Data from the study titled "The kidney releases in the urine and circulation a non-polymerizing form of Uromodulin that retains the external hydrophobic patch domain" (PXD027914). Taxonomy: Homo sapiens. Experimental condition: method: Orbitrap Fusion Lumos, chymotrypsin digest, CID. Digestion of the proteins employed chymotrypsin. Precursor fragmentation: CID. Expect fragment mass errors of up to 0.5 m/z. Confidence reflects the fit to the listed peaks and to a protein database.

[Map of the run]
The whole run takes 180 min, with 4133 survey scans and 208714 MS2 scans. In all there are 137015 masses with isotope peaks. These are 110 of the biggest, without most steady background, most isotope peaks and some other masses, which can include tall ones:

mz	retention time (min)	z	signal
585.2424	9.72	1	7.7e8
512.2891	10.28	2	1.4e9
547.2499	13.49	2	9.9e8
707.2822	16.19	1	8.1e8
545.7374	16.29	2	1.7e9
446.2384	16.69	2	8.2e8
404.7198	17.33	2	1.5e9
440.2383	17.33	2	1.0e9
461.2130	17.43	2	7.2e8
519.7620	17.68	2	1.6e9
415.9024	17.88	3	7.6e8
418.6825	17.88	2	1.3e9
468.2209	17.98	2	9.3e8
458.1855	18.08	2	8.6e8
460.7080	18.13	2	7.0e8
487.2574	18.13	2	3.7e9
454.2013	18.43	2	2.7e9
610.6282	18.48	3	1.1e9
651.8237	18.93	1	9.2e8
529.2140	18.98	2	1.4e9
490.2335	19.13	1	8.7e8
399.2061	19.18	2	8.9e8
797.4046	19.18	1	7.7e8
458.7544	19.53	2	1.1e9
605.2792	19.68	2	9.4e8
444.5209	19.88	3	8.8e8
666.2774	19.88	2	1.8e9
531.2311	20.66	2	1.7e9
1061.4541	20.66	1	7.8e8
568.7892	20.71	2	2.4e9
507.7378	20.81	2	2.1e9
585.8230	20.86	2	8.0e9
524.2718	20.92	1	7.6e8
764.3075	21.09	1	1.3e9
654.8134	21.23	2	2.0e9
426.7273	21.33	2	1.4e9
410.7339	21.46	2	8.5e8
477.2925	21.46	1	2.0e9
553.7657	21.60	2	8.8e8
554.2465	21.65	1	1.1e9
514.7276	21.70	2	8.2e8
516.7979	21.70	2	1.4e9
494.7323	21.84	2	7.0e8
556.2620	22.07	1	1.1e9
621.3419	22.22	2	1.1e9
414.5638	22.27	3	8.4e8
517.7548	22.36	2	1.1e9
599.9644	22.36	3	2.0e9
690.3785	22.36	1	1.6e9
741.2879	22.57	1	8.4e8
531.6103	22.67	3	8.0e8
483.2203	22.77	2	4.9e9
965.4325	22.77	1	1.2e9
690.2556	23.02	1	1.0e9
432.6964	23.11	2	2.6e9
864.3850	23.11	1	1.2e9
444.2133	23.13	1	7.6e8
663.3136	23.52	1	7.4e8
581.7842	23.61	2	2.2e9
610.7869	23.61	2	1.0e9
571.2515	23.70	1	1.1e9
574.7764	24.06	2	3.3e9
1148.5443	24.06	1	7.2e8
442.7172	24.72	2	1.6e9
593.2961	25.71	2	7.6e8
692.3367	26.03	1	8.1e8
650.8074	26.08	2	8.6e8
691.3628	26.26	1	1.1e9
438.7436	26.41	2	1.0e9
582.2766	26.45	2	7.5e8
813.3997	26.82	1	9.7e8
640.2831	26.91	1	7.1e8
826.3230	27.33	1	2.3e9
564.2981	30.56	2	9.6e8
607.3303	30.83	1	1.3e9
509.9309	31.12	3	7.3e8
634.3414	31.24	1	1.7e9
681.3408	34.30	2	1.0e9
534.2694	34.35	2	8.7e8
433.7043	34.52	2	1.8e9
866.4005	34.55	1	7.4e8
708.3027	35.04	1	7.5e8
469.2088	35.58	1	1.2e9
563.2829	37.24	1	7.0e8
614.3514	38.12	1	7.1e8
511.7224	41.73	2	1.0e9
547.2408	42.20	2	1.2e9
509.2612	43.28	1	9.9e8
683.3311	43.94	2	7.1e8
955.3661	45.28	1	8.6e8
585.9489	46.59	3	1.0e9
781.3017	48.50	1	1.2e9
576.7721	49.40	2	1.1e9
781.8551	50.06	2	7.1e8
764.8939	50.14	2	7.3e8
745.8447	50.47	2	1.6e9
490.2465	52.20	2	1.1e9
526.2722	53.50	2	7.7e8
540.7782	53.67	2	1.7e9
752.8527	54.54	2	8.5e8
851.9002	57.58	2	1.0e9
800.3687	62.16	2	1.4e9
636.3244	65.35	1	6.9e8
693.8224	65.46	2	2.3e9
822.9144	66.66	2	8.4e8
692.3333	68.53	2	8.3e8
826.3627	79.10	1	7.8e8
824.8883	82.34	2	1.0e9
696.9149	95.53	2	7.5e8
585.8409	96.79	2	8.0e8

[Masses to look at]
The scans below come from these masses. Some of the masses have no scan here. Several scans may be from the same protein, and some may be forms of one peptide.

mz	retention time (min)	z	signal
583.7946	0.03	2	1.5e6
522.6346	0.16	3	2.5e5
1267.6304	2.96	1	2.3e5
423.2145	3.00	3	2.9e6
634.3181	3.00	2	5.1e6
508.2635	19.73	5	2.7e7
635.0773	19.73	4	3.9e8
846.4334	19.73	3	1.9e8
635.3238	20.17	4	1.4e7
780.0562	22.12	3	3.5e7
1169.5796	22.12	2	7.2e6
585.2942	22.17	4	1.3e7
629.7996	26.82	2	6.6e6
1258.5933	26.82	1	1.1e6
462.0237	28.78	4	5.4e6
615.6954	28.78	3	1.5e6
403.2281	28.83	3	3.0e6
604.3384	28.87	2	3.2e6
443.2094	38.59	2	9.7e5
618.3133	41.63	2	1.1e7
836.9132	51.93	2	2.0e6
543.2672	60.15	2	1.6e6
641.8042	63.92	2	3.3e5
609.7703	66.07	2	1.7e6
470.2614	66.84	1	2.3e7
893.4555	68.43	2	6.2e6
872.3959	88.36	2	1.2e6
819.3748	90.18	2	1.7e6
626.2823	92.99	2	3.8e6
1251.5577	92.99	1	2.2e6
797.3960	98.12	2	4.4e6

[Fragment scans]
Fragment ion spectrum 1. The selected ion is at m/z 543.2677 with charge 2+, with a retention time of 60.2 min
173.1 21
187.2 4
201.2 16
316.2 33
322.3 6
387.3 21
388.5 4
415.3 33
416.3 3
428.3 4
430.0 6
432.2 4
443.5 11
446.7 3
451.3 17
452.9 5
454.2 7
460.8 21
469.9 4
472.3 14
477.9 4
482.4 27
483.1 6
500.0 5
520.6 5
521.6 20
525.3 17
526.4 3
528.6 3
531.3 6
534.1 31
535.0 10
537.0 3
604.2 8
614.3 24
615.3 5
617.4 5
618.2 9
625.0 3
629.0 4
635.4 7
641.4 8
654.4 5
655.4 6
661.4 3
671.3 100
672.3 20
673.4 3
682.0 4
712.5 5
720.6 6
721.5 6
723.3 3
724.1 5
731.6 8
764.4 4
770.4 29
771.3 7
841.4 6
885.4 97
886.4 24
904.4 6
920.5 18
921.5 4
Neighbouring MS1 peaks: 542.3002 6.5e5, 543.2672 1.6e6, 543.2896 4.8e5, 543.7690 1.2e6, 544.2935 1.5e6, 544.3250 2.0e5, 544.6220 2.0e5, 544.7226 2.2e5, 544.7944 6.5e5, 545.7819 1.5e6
Ion assignments:
y2 +RF 322.3
y3 +E 451.3
y4 +Y 614.3
y5 +G 671.3
y6 +V 770.4
y7 +D 885.4
y7^2 443.5
b2 +SI 201.2
b3 +D 316.2
b4 +V 415.3
b5 +G 472.3
b6 +Y 635.4
b7 +E 764.4
b8 +R 920.5
b8^2 460.8
b5-18 454.2
a2 173.1
a4 387.3
p-18^2 534.1
b4 13C 416.3
y4 13C 615.3
y5 13C 672.3
y6 13C 771.3
y7 13C 886.4
b8 13C 921.5
Best match: SIDVGYERF
Posterior probability: 99%
Runners-up: n/a
From: Actin-related protein 3 (ACTR3, P61158)

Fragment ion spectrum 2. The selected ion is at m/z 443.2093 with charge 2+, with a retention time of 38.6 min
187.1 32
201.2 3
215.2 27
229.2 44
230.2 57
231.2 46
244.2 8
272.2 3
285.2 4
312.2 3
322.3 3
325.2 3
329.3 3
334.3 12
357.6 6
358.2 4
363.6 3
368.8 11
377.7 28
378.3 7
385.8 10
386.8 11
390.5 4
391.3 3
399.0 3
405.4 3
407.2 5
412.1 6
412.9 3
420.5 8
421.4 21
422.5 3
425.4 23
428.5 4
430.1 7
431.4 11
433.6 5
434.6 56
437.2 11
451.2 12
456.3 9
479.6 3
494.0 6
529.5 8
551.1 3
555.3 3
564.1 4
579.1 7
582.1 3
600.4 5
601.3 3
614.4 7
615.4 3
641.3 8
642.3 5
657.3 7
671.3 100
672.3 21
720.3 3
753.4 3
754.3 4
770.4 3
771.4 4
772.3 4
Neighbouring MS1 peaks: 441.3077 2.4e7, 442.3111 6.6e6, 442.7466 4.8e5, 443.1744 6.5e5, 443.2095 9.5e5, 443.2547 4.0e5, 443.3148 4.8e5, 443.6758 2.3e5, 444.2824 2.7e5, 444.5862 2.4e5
Relative to scan 1, the neutral mass is about 200.12 Da lighter. Shared peaks include scan 1's y2, y3, y4, y5 and y6. Shifted by that mass: that scan's b4 to 215.2 (b2 here), b5 to 272.2 (b3 here), b8 to 720.3 (b6 here).
Ion assignments:
y2 +RF 322.3
y3 +E 451.2
y4 +Y 614.4
y5 +G 671.3
y6 +V 770.4
y6^2 385.8
b2 +DV 215.2
b3 +G 272.2
b6 +YER 720.3
y6-17 753.4
a2 187.1
a3 244.2
p-18^2 434.6
y4 13C 615.4
y5 13C 672.3
Best match: DVGYERF
Posterior probability: 99%
Runners-up: n/a
From: Actin-related protein 3 (ACTR3, P61158) (or a close relative)

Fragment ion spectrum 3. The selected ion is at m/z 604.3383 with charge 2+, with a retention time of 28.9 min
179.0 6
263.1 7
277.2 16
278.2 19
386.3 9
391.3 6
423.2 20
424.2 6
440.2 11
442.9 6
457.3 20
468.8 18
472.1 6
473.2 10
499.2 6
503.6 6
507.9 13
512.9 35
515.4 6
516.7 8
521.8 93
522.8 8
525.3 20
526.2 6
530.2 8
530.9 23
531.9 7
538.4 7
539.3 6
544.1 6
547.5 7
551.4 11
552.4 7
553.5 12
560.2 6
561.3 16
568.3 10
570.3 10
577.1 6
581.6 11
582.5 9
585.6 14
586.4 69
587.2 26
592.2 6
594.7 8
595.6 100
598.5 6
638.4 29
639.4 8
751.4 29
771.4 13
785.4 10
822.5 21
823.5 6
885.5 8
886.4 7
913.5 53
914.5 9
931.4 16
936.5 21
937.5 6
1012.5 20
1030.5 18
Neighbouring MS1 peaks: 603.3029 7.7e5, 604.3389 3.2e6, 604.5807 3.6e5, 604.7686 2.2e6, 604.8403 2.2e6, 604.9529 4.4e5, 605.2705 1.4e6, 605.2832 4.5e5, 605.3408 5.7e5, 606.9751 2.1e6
Ion assignments:
y3 +KEF 423.2
y4 +K 551.4
y5 +S 638.4
y6 +I 751.4
y7 +A 822.5
y8 +N 936.5
y8^2 468.8
y9^2 +I 525.3
b4 386.3
b5 +A 457.3
b6 +I 570.3
b8 +SK 785.4
b9 +K 913.5
b10^2 +E 521.8
y2-18 277.2
b5-17 440.2
b10-18^2 512.9
a9 885.5
p-18^2 595.6
y3 13C 424.2
y7 13C 823.5
b9 13C 914.5
y8 13C 937.5
Best match: TGINAISKKEF
Posterior probability: 99%
Runners-up: n/a
From: Actin-related protein 3 (ACTR3, P61158)

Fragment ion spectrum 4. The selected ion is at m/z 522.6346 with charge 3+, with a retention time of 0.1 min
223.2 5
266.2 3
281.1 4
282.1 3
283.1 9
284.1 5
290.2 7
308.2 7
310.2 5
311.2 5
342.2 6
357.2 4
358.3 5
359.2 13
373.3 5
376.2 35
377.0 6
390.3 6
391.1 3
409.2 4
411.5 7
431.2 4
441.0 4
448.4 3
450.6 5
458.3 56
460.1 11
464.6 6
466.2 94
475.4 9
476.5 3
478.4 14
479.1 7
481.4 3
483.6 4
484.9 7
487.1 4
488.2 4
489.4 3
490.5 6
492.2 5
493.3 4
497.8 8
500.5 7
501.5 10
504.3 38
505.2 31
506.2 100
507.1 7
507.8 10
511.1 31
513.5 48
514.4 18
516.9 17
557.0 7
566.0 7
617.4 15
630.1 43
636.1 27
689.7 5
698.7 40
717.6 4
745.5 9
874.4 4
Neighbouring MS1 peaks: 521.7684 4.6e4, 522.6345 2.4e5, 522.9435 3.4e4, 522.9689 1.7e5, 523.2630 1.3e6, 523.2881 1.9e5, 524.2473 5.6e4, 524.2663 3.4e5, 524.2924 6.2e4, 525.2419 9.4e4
Ion assignments:
y6 617.4
y7 +K 745.5
y7^2 373.3
y8 +E 874.4
y10^2 +QK 566.0
y11^2 +K 630.1
y12^2 +H 698.7
y12^3 466.2
b3 +GIH 308.2
b5^2 +KQ 283.1
b8^2 +KEK 475.4
b12^2 717.6
y12-18^3 460.1
b3-18 290.2
p-18^3 516.9
Best match: GIHKQKEKSRLQGG
Posterior probability: 99%
Runners-up: n/a
From: Prostatic acid phosphatase (ACP3, P15309)

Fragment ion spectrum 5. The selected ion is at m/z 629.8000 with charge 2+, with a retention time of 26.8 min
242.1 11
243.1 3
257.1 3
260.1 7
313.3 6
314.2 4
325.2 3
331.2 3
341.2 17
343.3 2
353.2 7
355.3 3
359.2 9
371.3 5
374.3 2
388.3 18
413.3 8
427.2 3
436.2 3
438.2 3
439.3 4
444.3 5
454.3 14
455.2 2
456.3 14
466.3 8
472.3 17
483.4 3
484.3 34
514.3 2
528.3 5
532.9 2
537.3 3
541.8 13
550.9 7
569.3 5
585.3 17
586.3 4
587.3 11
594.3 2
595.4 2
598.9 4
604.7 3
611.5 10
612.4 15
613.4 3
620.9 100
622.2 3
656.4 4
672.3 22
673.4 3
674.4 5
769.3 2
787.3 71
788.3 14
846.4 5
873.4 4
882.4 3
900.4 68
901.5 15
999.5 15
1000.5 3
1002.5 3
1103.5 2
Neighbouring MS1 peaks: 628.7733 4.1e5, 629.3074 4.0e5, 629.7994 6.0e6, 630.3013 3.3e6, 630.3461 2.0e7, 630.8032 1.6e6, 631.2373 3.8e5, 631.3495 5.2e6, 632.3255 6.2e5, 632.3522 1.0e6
Ion assignments:
y2 +TH 257.1
y4 +GV 413.3
y5 +D 528.3
y6 +G 585.3
y7 +S 672.3
y8 +D 787.3
y9 +I 900.4
y10 +V 999.5
y11^2 +T 550.9
b3 +TGT 260.1
b4 +V 359.2
b5 +I 472.3
b6 +D 587.3
b7 +S 674.4
b9 +GD 846.4
b11 +GV 1002.5
b12 +T 1103.5
y8-18 769.3
y9-18 882.4
y11-18^2 541.8
b3-18 242.1
b4-18 341.2
b5-18 454.3
b6-18 569.3
b7-18 656.4
a4 331.2
a5 444.3
p-18^2 620.9
y6 13C 586.3
y7 13C 673.4
y8 13C 788.3
y9 13C 901.5
y10 13C 1000.5
Best match: TGTVIDSGDGVTH
Posterior probability: 99%
Runners-up: n/a
From: Actin-related protein 3 (ACTR3, P61158)

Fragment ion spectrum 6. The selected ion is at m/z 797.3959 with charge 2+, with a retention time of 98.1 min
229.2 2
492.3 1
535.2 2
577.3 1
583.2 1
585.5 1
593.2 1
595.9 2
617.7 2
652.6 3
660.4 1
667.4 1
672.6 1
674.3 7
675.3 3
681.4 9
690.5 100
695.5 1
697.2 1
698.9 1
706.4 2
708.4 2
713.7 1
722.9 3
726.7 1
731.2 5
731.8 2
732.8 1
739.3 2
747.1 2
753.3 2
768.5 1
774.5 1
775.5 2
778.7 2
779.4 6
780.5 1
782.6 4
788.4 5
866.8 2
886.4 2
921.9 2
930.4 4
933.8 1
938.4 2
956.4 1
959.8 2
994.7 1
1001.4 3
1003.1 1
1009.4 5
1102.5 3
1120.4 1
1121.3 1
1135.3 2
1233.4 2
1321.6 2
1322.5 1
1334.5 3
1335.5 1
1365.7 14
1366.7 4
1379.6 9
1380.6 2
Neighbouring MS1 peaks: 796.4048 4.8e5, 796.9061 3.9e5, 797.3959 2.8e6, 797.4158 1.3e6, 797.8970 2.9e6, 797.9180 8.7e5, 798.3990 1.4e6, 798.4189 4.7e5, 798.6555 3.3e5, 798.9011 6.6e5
Ion assignments:
y4 492.3
y6 +DT 708.4
y8 +TE 938.4
y9 +A 1009.4
y12 +PSW 1379.6
y12^2 690.5
b8 886.4
b9 +D 1001.4
b10 +T 1102.5
b12 +MT 1334.5
b13^2 +K 731.8
y12-18^2 681.4
p-18^2 788.4
b12 13C 1335.5
y12 13C 1380.6
Best match: TLPSWATEDTMTKL
Posterior probability: 99%
Runners-up: n/a
From: Prostatic acid phosphatase (ACP3, P15309)

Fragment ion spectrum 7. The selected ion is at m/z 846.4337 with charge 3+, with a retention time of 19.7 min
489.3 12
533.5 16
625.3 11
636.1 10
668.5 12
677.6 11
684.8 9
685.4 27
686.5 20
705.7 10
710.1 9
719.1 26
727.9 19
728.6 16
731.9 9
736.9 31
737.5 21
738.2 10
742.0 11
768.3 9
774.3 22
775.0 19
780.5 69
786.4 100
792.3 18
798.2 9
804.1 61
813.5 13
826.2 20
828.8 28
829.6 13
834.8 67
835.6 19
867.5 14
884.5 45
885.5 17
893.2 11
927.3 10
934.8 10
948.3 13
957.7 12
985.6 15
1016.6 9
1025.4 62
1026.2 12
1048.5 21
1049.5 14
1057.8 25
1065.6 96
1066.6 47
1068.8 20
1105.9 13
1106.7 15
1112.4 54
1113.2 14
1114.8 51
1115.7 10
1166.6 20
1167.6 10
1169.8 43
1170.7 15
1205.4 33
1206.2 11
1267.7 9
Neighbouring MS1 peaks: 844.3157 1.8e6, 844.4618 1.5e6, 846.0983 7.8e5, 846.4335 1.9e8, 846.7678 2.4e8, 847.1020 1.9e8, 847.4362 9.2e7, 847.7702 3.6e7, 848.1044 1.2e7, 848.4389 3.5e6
Ion assignments:
y5 625.3
y9 1065.6
y10 +T 1166.6
y11 +T 1267.7
y12^2 +T 684.8
y17^2 927.3
y19^2 +PV 1025.4
y20^2 +S 1068.8
y21^2 +S 1112.4
y22^2 +D 1169.8
y23^2 +A 1205.4
y23^3 804.1
b5 489.3
b7 +PV 685.4
b8 +K 813.5
b9 +A 884.5
b13^2 636.1
b15^2 +TT 736.9
b18^2 +PSK 893.2
b21^2 +QSN 1057.8
b22^2 +N 1114.8
b23^3 +K 786.4
b9-17 867.5
y9-17 or b21-18^2 1048.5
b9 13C 885.5
y9 13C 1066.6
y10 13C 1167.6
Best match: KADSSPVKAGVETTTPSKQSNNKY
Posterior probability: 99%
Runners-up: n/a
From: Immunoglobulin lambda constant 2 (IGLC2, P0DOY2) (or a close relative)

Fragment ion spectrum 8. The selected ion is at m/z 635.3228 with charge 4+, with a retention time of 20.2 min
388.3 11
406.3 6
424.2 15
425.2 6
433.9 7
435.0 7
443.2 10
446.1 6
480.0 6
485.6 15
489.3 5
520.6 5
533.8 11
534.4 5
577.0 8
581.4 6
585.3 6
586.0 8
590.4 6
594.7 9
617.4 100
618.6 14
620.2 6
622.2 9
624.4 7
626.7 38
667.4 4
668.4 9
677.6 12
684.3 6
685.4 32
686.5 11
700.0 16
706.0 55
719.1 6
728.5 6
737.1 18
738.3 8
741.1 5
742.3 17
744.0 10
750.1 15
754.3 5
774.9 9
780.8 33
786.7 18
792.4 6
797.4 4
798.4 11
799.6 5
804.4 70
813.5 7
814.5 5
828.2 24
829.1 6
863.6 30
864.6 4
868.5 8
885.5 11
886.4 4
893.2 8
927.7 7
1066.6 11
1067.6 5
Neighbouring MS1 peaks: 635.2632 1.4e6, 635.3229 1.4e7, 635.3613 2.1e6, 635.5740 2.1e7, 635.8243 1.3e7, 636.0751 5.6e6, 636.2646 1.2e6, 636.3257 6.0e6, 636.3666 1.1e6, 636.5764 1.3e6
Compared with scan 7, this peptide measures about 0.98 Da heavier. Shared peaks include scan 7's b5, b8, b15^2, b18^2, b23^3, y17^2 and y23^3.
Ion assignments:
y3 +NKY 424.2
y6 +QSN(+0.98) 754.3
y9 +PSK 1066.6
y13^2 750.1
y15^2 +GV 828.2
y16^2 +A 863.6
y17^2 +K 927.7
y21^3 742.3
y22^3 +D 780.8
y23^3 +A 804.4
b5 489.3
b8 +PVK 813.5
b9^2 +A 443.2
b15^2 737.1
b18^2 +PSK 893.2
b21^3 +QSN(+0.98) 706.0
b22^3 +N 744.0
b23^3 +K 786.7
y3-18 406.3
b7-17 668.4
b14-18^2 677.6
b7 or y12^2 685.4
y3 13C 425.2
b8 13C 814.5
y9 13C 1067.6
Best match: KADSSPVKAGVETTTPSKQSN(+0.98)NKY
Posterior probability: 75%
Runners-up: KADSSPVKAGVETTTPSKQSNN(+0.98)KY 15%
The site of the modification is ambiguous.
From: Immunoglobulin lambda constant 2 (IGLC2, P0DOY2) (or a close relative)

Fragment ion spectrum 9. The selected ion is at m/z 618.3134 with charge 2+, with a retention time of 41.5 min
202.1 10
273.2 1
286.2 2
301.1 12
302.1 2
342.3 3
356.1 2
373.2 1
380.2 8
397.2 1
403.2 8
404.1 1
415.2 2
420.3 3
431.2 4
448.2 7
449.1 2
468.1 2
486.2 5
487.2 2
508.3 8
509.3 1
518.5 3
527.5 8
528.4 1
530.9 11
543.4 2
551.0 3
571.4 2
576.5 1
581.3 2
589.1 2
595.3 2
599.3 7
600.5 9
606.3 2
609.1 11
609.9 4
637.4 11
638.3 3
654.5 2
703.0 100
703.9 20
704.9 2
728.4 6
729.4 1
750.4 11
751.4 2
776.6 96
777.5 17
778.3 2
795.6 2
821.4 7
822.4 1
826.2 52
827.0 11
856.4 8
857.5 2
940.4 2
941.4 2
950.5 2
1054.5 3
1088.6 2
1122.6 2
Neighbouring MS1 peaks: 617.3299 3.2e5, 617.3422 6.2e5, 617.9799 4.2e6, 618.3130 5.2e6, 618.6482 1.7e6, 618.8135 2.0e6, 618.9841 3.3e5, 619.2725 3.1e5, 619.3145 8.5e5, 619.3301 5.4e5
Ion assignments:
y3 +PTY 380.2
y4 +K 508.3
y5 +E 637.4
y6 +I 750.4
y7 +A 821.4
b3 +IGD 286.2
b5 +EA 486.2
b6 +I 599.3
b7 +E 728.4
b8 +K 856.4
b10 +PT 1054.5
p-18^2 609.1
b5 13C 487.2
y4 13C 509.3
y5 13C 638.3
b7 13C 729.4
y6 13C 751.4
y7 13C 822.4
b8 13C 857.5
Best match: IGDEAIEKPTY
Posterior probability: 99%
Runners-up: n/a
From: Actin-related protein 3 (ACTR3, P61158)

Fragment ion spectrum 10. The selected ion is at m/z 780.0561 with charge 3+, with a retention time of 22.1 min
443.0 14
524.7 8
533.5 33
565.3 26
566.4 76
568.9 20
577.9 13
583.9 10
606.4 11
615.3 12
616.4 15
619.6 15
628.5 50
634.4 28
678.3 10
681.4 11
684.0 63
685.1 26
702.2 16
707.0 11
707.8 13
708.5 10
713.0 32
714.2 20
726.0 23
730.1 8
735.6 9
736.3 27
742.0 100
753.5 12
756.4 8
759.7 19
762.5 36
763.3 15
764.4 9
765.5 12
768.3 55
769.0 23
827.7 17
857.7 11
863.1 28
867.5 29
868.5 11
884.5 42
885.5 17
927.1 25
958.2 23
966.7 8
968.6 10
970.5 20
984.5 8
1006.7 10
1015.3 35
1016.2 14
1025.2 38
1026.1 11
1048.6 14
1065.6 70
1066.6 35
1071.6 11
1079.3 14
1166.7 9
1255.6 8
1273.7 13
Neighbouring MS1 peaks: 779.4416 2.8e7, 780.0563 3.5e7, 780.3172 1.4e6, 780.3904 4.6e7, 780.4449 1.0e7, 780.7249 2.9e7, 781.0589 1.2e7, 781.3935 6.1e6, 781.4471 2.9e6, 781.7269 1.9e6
Against scan 7, this peptide measures about 199.13 Da lighter. Shared peaks include that scan's y9, y10, y17^2 and y19^2. Moved by the same mass, divided by the ion's charge: scan 7's b21^2 to 958.2 (b19^2 here), b22^2 to 1015.3 (b20^2 here).
Ion assignments:
y8 968.6
y9 +P 1065.6
y10 +T 1166.7
y10^2 583.9
y11^2 +T 634.4
y15^2 827.7
y16^2 +A 863.1
y17^2 +K 927.1
y19^2 +PV 1025.2
y19^3 684.0
y20^3 +S 713.0
b10 970.5
b11 +T 1071.6
b13 +TT 1273.7
b17^2 857.7
b19^2 +SN 958.2
b20^2 +N 1015.3
b21^2 +K 1079.3
b12-18^2 577.9
y21^3 or b8 742.0
y9 13C 1066.6
Best match: DSSPVKAGVETTTPSKQSNNKY
Posterior probability: 99%
Runners-up: n/a
From: Immunoglobulin lambda constant 2 (IGLC2, P0DOY2) (or a close relative)

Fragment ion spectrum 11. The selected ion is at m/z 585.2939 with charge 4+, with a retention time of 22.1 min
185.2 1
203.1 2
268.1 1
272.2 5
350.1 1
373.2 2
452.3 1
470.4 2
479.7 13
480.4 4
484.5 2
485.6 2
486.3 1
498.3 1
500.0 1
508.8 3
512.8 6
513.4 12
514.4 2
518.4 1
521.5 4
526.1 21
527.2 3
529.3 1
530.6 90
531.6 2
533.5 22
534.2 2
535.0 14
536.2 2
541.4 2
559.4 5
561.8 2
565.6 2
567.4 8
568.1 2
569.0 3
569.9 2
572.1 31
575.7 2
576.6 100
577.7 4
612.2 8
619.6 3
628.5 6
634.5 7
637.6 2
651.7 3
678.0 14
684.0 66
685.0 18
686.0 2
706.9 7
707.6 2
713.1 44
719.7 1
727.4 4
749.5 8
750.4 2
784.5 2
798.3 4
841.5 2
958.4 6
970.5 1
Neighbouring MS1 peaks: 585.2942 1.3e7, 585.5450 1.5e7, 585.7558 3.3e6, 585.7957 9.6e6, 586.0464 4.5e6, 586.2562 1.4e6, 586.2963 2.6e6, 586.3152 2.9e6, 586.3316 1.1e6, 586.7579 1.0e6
The same neutral mass as scan 10, in a different charge state and at about the same time. Recurring here: that scan's y11^2, y19^3 and y20^3.
Ion assignments:
y9^2 533.5
y11^2 +TT 634.5
y13^2 +ET 749.5
y19^3 684.0
y20^3 +S 713.1
b13^2 637.6
b17^3 572.1
b3-18 272.2
Best match: DSSPVKAGVETTTPSKQSNNKY
Posterior probability: 99%
Runners-up: n/a
From: Immunoglobulin lambda constant 2 (IGLC2, P0DOY2) (or a close relative)

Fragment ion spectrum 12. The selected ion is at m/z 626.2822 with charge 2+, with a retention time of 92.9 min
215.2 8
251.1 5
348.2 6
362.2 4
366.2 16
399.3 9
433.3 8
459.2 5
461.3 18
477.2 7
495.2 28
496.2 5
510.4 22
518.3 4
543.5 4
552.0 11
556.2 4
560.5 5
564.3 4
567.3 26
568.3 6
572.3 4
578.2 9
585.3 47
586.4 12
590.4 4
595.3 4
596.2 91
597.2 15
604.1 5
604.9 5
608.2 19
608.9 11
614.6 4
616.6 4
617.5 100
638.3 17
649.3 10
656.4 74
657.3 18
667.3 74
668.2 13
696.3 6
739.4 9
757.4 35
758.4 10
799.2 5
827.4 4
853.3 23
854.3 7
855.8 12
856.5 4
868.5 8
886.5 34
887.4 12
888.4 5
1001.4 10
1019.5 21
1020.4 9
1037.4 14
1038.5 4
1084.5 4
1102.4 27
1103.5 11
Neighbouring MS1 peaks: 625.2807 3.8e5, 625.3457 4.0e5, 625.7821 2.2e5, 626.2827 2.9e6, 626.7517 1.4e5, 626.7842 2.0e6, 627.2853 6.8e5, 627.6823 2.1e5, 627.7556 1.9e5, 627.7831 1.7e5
Compared with scan 6, the neutral mass is about 342.23 Da lighter. Shared peaks include scan 6's b8, b9 and b10. Shifted by that mass: that scan's y6 to 366.2 (y3 here), y8 to 596.2 (y5 here), y9 to 667.3 (y6 here), y12 to 1037.4 (y9 here).
Ion assignments:
y2 +TM 251.1
y3 +D 366.2
y4 +E 495.2
y5 +T 596.2
y6 +A 667.3
y7 +W 853.3
y9 +PS 1037.4
b2 +TL 215.2
b4 +PS 399.3
b5 +W 585.3
b6 +A 656.4
b7 +T 757.4
b8 +E 886.5
b9 +D 1001.4
b10 +T 1102.4
y3-18 348.2
y4-18 477.2
y5-18 578.2
y6-18 649.3
y9-18 1019.5
b5-18 567.3
b6-18 638.3
b7-18 739.4
b8-18 868.5
b10-18 1084.5
p-18^2 617.5
y4 13C 496.2
b5 13C 586.4
y5 13C 597.2
b6 13C 657.3
y6 13C 668.2
b7 13C 758.4
y7 13C 854.3
b8 13C 887.4
y9-18 13C 1020.4
y9 13C 1038.5
b10 13C 1103.5
Best match: TLPSWATEDTM
Posterior probability: 99%
Runners-up: n/a
From: Prostatic acid phosphatase (ACP3, P15309)

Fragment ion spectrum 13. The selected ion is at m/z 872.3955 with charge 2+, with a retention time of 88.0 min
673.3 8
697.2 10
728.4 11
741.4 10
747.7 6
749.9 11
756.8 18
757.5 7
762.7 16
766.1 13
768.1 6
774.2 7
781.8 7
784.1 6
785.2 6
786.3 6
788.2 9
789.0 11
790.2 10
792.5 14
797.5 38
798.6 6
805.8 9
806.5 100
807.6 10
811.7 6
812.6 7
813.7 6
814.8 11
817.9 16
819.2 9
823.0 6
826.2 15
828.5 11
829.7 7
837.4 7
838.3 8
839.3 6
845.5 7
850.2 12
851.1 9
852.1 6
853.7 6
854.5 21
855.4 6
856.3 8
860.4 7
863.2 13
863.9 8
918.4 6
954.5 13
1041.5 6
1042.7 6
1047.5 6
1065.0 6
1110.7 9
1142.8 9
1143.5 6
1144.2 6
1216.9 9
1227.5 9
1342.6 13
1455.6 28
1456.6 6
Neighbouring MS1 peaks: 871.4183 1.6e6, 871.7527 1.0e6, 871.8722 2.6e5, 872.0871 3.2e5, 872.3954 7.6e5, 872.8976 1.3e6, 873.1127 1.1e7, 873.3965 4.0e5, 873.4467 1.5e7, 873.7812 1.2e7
Ion assignments:
y10 918.4
y11 +E 1047.5
y16^2 814.8
b6 697.2
b7 +E 826.2
b9 +GA 954.5
b10 +S 1041.5
b12 +DA 1227.5
b13 +D 1342.6
b14 +I 1455.6
b14^2 728.4
b16^2 +GV 806.5
y12-17 1143.5
b16-18^2 797.5
p-18^2 863.2
b14 13C 1456.6
Best match: DSHFPLEGASDADIGVN
Posterior probability: 99%
Runners-up: n/a
From: Protocadherin alpha-12 (PCDHA12, Q9UN75)

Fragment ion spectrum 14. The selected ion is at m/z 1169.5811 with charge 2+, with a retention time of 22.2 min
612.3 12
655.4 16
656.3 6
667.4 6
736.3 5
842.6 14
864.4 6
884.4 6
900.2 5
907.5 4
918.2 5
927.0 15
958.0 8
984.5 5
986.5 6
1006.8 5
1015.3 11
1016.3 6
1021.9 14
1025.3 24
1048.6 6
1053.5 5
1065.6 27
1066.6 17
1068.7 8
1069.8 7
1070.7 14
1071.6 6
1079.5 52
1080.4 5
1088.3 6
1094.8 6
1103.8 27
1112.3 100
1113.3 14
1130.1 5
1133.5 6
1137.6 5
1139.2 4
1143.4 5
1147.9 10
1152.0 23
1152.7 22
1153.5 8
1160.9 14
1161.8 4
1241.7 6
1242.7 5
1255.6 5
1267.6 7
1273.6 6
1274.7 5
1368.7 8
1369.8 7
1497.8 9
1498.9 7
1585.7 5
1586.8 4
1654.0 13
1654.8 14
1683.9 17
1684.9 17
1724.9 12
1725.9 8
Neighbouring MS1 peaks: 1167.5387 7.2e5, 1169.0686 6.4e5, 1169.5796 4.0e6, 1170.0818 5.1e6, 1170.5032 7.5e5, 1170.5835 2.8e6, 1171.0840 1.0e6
The same neutral mass as scan 10, at another charge and at about the same time. The peaks in common include that scan's b13, b20^2, b21^2, y9, y17^2 and y19^2.
Ion assignments:
y9 1065.6
y11 +TT 1267.6
y12 +T 1368.7
y13 +E 1497.8
y15 +GV 1654.0
y16 +A 1724.9
y17^2 +K 927.0
y19^2 +PV 1025.3
y20^2 +S 1068.7
y21^2 +S 1112.3
b13 1273.6
b16 +PSK 1585.7
b20^2 1015.3
b21^2 +K 1079.5
y6-17 736.3
y7-17 864.4
y9-17 1048.6
b7-18 667.4
b11-18 1053.5
b13-18 1255.6
p-18^2 1160.9
y9 13C 1066.6
b13 13C 1274.7
y12 13C 1369.8
y13 13C 1498.9
b16 13C 1586.8
y15 13C 1654.8
y16 13C 1725.9
Best match: DSSPVKAGVETTTPSKQSNNKY
Posterior probability: 99%
Runners-up: n/a
From: Immunoglobulin lambda constant 2 (IGLC2, P0DOY2) (or a close relative)

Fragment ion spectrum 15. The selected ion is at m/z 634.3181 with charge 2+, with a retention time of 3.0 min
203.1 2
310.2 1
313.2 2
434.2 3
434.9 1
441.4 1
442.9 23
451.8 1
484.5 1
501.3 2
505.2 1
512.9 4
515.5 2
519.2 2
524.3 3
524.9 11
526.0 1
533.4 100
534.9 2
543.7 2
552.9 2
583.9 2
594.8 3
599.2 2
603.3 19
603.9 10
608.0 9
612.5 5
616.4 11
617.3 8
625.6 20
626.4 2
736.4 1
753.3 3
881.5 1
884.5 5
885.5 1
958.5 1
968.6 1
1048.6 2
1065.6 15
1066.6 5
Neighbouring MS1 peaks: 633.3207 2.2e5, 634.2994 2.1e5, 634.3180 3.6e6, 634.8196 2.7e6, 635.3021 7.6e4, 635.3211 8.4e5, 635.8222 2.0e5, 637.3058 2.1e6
Ion assignments:
y6 753.3
y9 +PSK 1065.6
y9^2 533.4
y10^2 +T 583.9
y9-18^2 524.3
y9 13C 1066.6
Best match: TTPSKQSNNKY
Posterior probability: 99%
Runners-up: n/a
From: Immunoglobulin lambda constant 2 (IGLC2, P0DOY2) (or a close relative)

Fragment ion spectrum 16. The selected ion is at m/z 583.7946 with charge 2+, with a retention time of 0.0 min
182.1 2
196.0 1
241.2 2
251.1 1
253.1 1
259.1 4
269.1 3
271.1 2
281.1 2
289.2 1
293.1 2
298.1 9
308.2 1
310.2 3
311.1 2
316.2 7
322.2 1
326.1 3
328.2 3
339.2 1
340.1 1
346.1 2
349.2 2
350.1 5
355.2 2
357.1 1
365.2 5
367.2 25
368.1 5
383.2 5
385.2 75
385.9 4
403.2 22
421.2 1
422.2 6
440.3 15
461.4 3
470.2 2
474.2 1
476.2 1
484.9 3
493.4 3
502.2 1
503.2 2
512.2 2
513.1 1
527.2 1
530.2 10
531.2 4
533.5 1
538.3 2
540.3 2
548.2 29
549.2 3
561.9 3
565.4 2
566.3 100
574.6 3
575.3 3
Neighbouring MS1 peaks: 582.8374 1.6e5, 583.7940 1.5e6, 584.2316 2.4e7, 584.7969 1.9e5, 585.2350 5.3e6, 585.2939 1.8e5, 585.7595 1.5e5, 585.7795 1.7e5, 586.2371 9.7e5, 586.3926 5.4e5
Ion assignments:
y2 +KY 310.2
y4 +NN 538.3
Best match: TPSKQSNNKY
Posterior probability: 35%
Runners-up: other 65%
From: Immunoglobulin lambda constant 2 (IGLC2, P0DOY2) (or a close relative), if the peptide is right

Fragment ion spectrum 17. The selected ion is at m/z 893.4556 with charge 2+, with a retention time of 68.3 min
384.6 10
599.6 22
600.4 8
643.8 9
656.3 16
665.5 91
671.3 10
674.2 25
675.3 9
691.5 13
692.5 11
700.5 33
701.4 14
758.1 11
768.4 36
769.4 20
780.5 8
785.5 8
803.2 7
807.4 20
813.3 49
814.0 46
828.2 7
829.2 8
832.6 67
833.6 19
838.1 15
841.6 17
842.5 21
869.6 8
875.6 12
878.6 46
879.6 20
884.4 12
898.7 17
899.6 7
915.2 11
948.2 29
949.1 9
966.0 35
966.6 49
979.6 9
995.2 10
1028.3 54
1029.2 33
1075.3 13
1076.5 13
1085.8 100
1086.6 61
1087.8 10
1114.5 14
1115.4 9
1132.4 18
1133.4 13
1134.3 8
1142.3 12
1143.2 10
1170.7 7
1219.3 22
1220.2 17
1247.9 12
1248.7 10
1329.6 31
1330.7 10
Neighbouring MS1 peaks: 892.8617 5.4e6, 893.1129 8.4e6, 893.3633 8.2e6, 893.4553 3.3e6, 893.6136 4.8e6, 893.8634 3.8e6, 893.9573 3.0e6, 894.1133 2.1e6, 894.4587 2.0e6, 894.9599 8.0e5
Ion assignments:
y6 807.4
y11 1329.6
y11^2 665.5
y13^2 +TE 780.5
b8 878.6
b9 +T 979.6
b14^2 803.2
y14-18^2 828.2
p-18^2 884.4
b8 13C 879.6
y11 13C 1330.7
Best match: LLTEPPLNTPENREY
Posterior probability: 90%
Runners-up: n/a
From: Actin-related protein 3 (ACTR3, P61158)

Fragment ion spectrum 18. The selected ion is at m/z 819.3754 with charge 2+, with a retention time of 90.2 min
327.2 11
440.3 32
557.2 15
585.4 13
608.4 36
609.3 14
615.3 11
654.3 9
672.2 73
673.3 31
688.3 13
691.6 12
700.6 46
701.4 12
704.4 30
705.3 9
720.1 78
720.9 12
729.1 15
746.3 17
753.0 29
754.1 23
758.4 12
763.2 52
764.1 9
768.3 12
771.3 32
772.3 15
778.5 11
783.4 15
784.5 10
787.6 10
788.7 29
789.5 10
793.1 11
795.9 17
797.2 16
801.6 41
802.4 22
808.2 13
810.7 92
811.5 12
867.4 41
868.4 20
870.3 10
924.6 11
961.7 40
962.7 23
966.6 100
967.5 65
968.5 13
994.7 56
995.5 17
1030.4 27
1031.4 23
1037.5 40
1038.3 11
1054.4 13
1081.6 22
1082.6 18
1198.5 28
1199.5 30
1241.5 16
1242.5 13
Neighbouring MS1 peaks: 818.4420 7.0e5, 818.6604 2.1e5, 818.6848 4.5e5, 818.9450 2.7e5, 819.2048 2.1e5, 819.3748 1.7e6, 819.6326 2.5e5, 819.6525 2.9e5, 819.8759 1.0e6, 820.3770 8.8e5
Ion assignments:
y5 557.2
y6 +D 672.2
y7 +V 771.3
y8 +V 870.3
y9 +C(+57.02) 1030.4
y11 +PA 1198.5
y14^2 +GRL 763.2
b3 +(+42.01)-AGR 327.2
b4 +L 440.3
b6 +PA 608.4
b7 +C(+57.02) 768.3
b8 +V 867.4
b9 +V 966.6
b10 +D 1081.6
b11 +C(+57.02) 1241.5
b13^2 +GT 700.6
p-18^2 810.7
b6 13C 609.3
y6 13C 673.3
y7 13C 772.3
b8 13C 868.4
b9 13C 967.5
b10 13C 1082.6
b11 13C 1242.5
Best match: (+42.01)-AGRLPAC(+57.02)VVDC(+57.02)GTGY
Posterior probability: 99%
Runners-up: n/a
From: Actin-related protein 3 (ACTR3, P61158)

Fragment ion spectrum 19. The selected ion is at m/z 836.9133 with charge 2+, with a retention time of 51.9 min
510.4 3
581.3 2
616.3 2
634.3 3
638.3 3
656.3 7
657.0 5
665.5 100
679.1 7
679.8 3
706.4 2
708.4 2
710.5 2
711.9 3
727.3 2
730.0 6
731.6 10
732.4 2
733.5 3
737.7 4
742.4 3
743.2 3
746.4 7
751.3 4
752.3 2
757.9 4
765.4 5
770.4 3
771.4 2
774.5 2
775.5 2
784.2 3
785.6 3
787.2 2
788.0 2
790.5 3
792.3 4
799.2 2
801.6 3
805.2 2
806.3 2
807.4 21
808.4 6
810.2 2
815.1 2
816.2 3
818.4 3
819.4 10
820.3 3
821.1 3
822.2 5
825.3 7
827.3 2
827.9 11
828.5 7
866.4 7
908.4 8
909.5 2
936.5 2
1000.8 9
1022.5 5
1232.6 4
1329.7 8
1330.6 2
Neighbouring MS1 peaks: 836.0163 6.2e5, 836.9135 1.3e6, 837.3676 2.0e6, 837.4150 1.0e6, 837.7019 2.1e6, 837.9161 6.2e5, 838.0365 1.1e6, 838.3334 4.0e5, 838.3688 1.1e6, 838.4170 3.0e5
Compared with scan 17, this peptide measures about 113.08 Da lighter. Recurring here: that scan's y6, y11 and y11^2. Shifted by that mass: scan 17's b8 to 765.4 (b7 here), b9 to 866.4 (b8 here).
Ion assignments:
y4 581.3
y6 +PE 807.4
y7 +T 908.4
y8 +N 1022.5
y10 +PL 1232.6
y11 +P 1329.7
y11^2 665.5
b7 765.4
b8 +T 866.4
a5 510.4
p-18^2 827.9
y6 13C 808.4
y7 13C 909.5
y11 13C 1330.6
Best match: LTEPPLNTPENREY
Posterior probability: 99%
Runners-up: n/a
From: Actin-related protein 3 (ACTR3, P61158)

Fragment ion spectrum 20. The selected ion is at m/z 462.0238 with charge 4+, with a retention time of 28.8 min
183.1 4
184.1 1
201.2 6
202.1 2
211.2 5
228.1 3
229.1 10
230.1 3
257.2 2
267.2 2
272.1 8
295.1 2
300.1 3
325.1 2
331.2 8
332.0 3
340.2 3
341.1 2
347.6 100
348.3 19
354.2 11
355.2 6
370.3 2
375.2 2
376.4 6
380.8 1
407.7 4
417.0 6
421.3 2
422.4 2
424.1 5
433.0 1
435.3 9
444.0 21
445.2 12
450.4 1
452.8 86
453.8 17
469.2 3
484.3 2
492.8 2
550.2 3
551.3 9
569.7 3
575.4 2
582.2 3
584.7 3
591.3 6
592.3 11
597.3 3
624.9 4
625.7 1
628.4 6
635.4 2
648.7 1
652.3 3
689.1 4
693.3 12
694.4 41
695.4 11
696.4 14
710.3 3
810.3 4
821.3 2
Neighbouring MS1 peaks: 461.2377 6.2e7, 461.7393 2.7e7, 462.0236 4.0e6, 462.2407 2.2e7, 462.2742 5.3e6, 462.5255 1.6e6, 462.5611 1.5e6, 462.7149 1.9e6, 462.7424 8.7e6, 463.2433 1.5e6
Ion assignments:
y2 +TH 257.2
y3 +I 370.3
y4 +V 469.2
y5 +Q 597.3
b12^2 624.9
b13^2 +Q 689.1
b9-18^2 or b9-17^2 452.8
y6 or b7 696.4
Best match: SGGRLKPKPIDVQVITH
Posterior probability: 99%
Runners-up: n/a
From: Actin-related protein 3 (ACTR3, P61158)

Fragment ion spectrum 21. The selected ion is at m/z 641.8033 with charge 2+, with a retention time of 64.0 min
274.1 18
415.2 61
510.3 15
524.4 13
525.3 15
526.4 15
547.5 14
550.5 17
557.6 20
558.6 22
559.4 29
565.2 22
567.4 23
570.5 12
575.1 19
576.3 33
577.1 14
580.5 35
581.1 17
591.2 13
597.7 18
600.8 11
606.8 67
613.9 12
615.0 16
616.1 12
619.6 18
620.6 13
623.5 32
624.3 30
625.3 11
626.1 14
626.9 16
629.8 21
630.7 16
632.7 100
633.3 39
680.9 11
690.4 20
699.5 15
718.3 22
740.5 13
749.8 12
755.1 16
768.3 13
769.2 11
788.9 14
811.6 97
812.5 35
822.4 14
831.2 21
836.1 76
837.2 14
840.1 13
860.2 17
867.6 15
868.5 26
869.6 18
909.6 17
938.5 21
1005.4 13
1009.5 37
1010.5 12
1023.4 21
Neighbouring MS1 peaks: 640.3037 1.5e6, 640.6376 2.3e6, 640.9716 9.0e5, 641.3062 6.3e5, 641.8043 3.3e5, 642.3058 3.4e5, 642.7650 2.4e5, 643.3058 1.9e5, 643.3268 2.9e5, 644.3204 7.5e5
Compared with scan 6, this peptide measures about 311.19 Da lighter. The peaks in common include that scan's y8 and y9. Shifted by that mass: scan 6's b8 to 575.1 (b5 here), b12 to 1023.4 (b9 here).
Ion assignments:
y8 938.5
y9 +A 1009.5
b2 +SW 274.1
b5 +ATE 575.1
b9 1023.4
b9-18 1005.4
b10^2 or y5-17 576.3
p-18^2 632.7
y9 13C 1010.5
Best match: SWATEDTMTKL
Posterior probability: 99%
Runners-up: n/a
From: Prostatic acid phosphatase (ACP3, P15309)

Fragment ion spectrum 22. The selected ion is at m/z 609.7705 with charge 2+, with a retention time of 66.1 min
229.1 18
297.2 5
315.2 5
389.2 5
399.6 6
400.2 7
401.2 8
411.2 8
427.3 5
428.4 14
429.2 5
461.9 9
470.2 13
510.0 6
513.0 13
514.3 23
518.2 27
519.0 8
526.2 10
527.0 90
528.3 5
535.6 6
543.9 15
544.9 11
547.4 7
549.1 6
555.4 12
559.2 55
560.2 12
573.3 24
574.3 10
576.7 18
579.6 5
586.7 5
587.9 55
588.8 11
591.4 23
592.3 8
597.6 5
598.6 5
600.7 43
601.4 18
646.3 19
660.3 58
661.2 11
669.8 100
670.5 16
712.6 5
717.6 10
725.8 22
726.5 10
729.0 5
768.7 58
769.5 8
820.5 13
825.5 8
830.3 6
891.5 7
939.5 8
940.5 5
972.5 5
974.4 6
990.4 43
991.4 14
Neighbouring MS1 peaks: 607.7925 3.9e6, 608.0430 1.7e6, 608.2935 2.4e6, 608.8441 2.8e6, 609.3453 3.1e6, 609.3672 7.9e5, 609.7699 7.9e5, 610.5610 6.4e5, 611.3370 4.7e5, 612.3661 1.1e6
Ion assignments:
y2 +PL 229.1
y3 +C(+57.02) 389.2
y5 +PS 573.3
y6 +S 660.3
y9 +PGC(+57.02) 974.4
b5 559.2
b6 +S 646.3
b8 +PS 830.3
b9 +C(+57.02) 990.4
b9-18 972.5
p-18^2 600.7
b5 13C 560.2
y5 13C 574.3
y6 13C 661.2
b9 13C 991.4
Best match: MLPGC(+57.02)SPSC(+57.02)PL
Posterior probability: 98%
Runners-up: n/a
From: Prostatic acid phosphatase (ACP3, P15309)

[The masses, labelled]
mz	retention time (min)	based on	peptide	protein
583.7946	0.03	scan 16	TPSKQSNNKY (only a guess)	IGLC2 (or a close relative), if the peptide is right
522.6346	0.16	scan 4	GIHKQKEKSRLQGG	ACP3
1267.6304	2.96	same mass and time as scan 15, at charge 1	TTPSKQSNNKY	IGLC2 (or a close relative)
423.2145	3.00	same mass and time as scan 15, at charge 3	TTPSKQSNNKY	IGLC2 (or a close relative)
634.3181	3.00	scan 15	TTPSKQSNNKY	IGLC2 (or a close relative)
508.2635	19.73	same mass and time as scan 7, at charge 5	KADSSPVKAGVETTTPSKQSNNKY	IGLC2 (or a close relative)
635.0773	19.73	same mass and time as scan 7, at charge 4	KADSSPVKAGVETTTPSKQSNNKY	IGLC2 (or a close relative)
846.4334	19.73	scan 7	KADSSPVKAGVETTTPSKQSNNKY	IGLC2 (or a close relative)
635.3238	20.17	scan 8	KADSSPVKAGVETTTPSKQSN(+0.98)NKY (site uncertain)	IGLC2 (or a close relative)
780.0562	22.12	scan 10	DSSPVKAGVETTTPSKQSNNKY	IGLC2 (or a close relative)
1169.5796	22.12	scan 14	DSSPVKAGVETTTPSKQSNNKY	IGLC2 (or a close relative)
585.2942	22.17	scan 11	DSSPVKAGVETTTPSKQSNNKY	IGLC2 (or a close relative)
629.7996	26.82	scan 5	TGTVIDSGDGVTH	ACTR3
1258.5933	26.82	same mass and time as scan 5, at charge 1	TGTVIDSGDGVTH	ACTR3
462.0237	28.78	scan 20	SGGRLKPKPIDVQVITH	ACTR3
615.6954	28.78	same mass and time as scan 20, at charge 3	SGGRLKPKPIDVQVITH	ACTR3
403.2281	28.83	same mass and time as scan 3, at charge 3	TGINAISKKEF	ACTR3
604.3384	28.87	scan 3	TGINAISKKEF	ACTR3
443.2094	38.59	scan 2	DVGYERF	ACTR3 (or a close relative)
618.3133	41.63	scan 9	IGDEAIEKPTY	ACTR3
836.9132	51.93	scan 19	LTEPPLNTPENREY	ACTR3
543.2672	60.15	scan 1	SIDVGYERF	ACTR3
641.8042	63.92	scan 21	SWATEDTMTKL	ACP3
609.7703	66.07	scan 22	MLPGC(+57.02)SPSC(+57.02)PL	ACP3
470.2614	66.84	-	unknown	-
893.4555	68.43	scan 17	LLTEPPLNTPENREY	ACTR3
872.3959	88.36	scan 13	DSHFPLEGASDADIGVN	PCDHA12
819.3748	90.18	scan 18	(+42.01)-AGRLPAC(+57.02)VVDC(+57.02)GTGY	ACTR3
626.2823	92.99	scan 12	TLPSWATEDTM	ACP3
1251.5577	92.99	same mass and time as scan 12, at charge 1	TLPSWATEDTM	ACP3
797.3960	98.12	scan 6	TLPSWATEDTMTKL	ACP3

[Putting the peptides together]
- Scans 1, 2, 3, 5, 9, 17, 18, 19 and 20: 9 peptides of Actin-related protein 3 (ACTR3, P61158). These scans cover residues 2-16, 62-72, 111-125, 164-176, 257-276 and 354-370 of its 418 residues. 1 of the peptides could also come from a close relative.
- Scans 4, 6, 12, 21 and 22: 5 peptides of Prostatic acid phosphatase (ACP3, P15309). These scans cover residues 222-235, 248-261 and 343-353 of its 386 residues.
- Scans 7, 8, 10, 11, 14 and 15: 3 peptides of Immunoglobulin lambda constant 2 (IGLC2, P0DOY2). These scans cover residues 43-66 of its 106 residues. Each could also come from a close relative. Scan 16 may belong here too.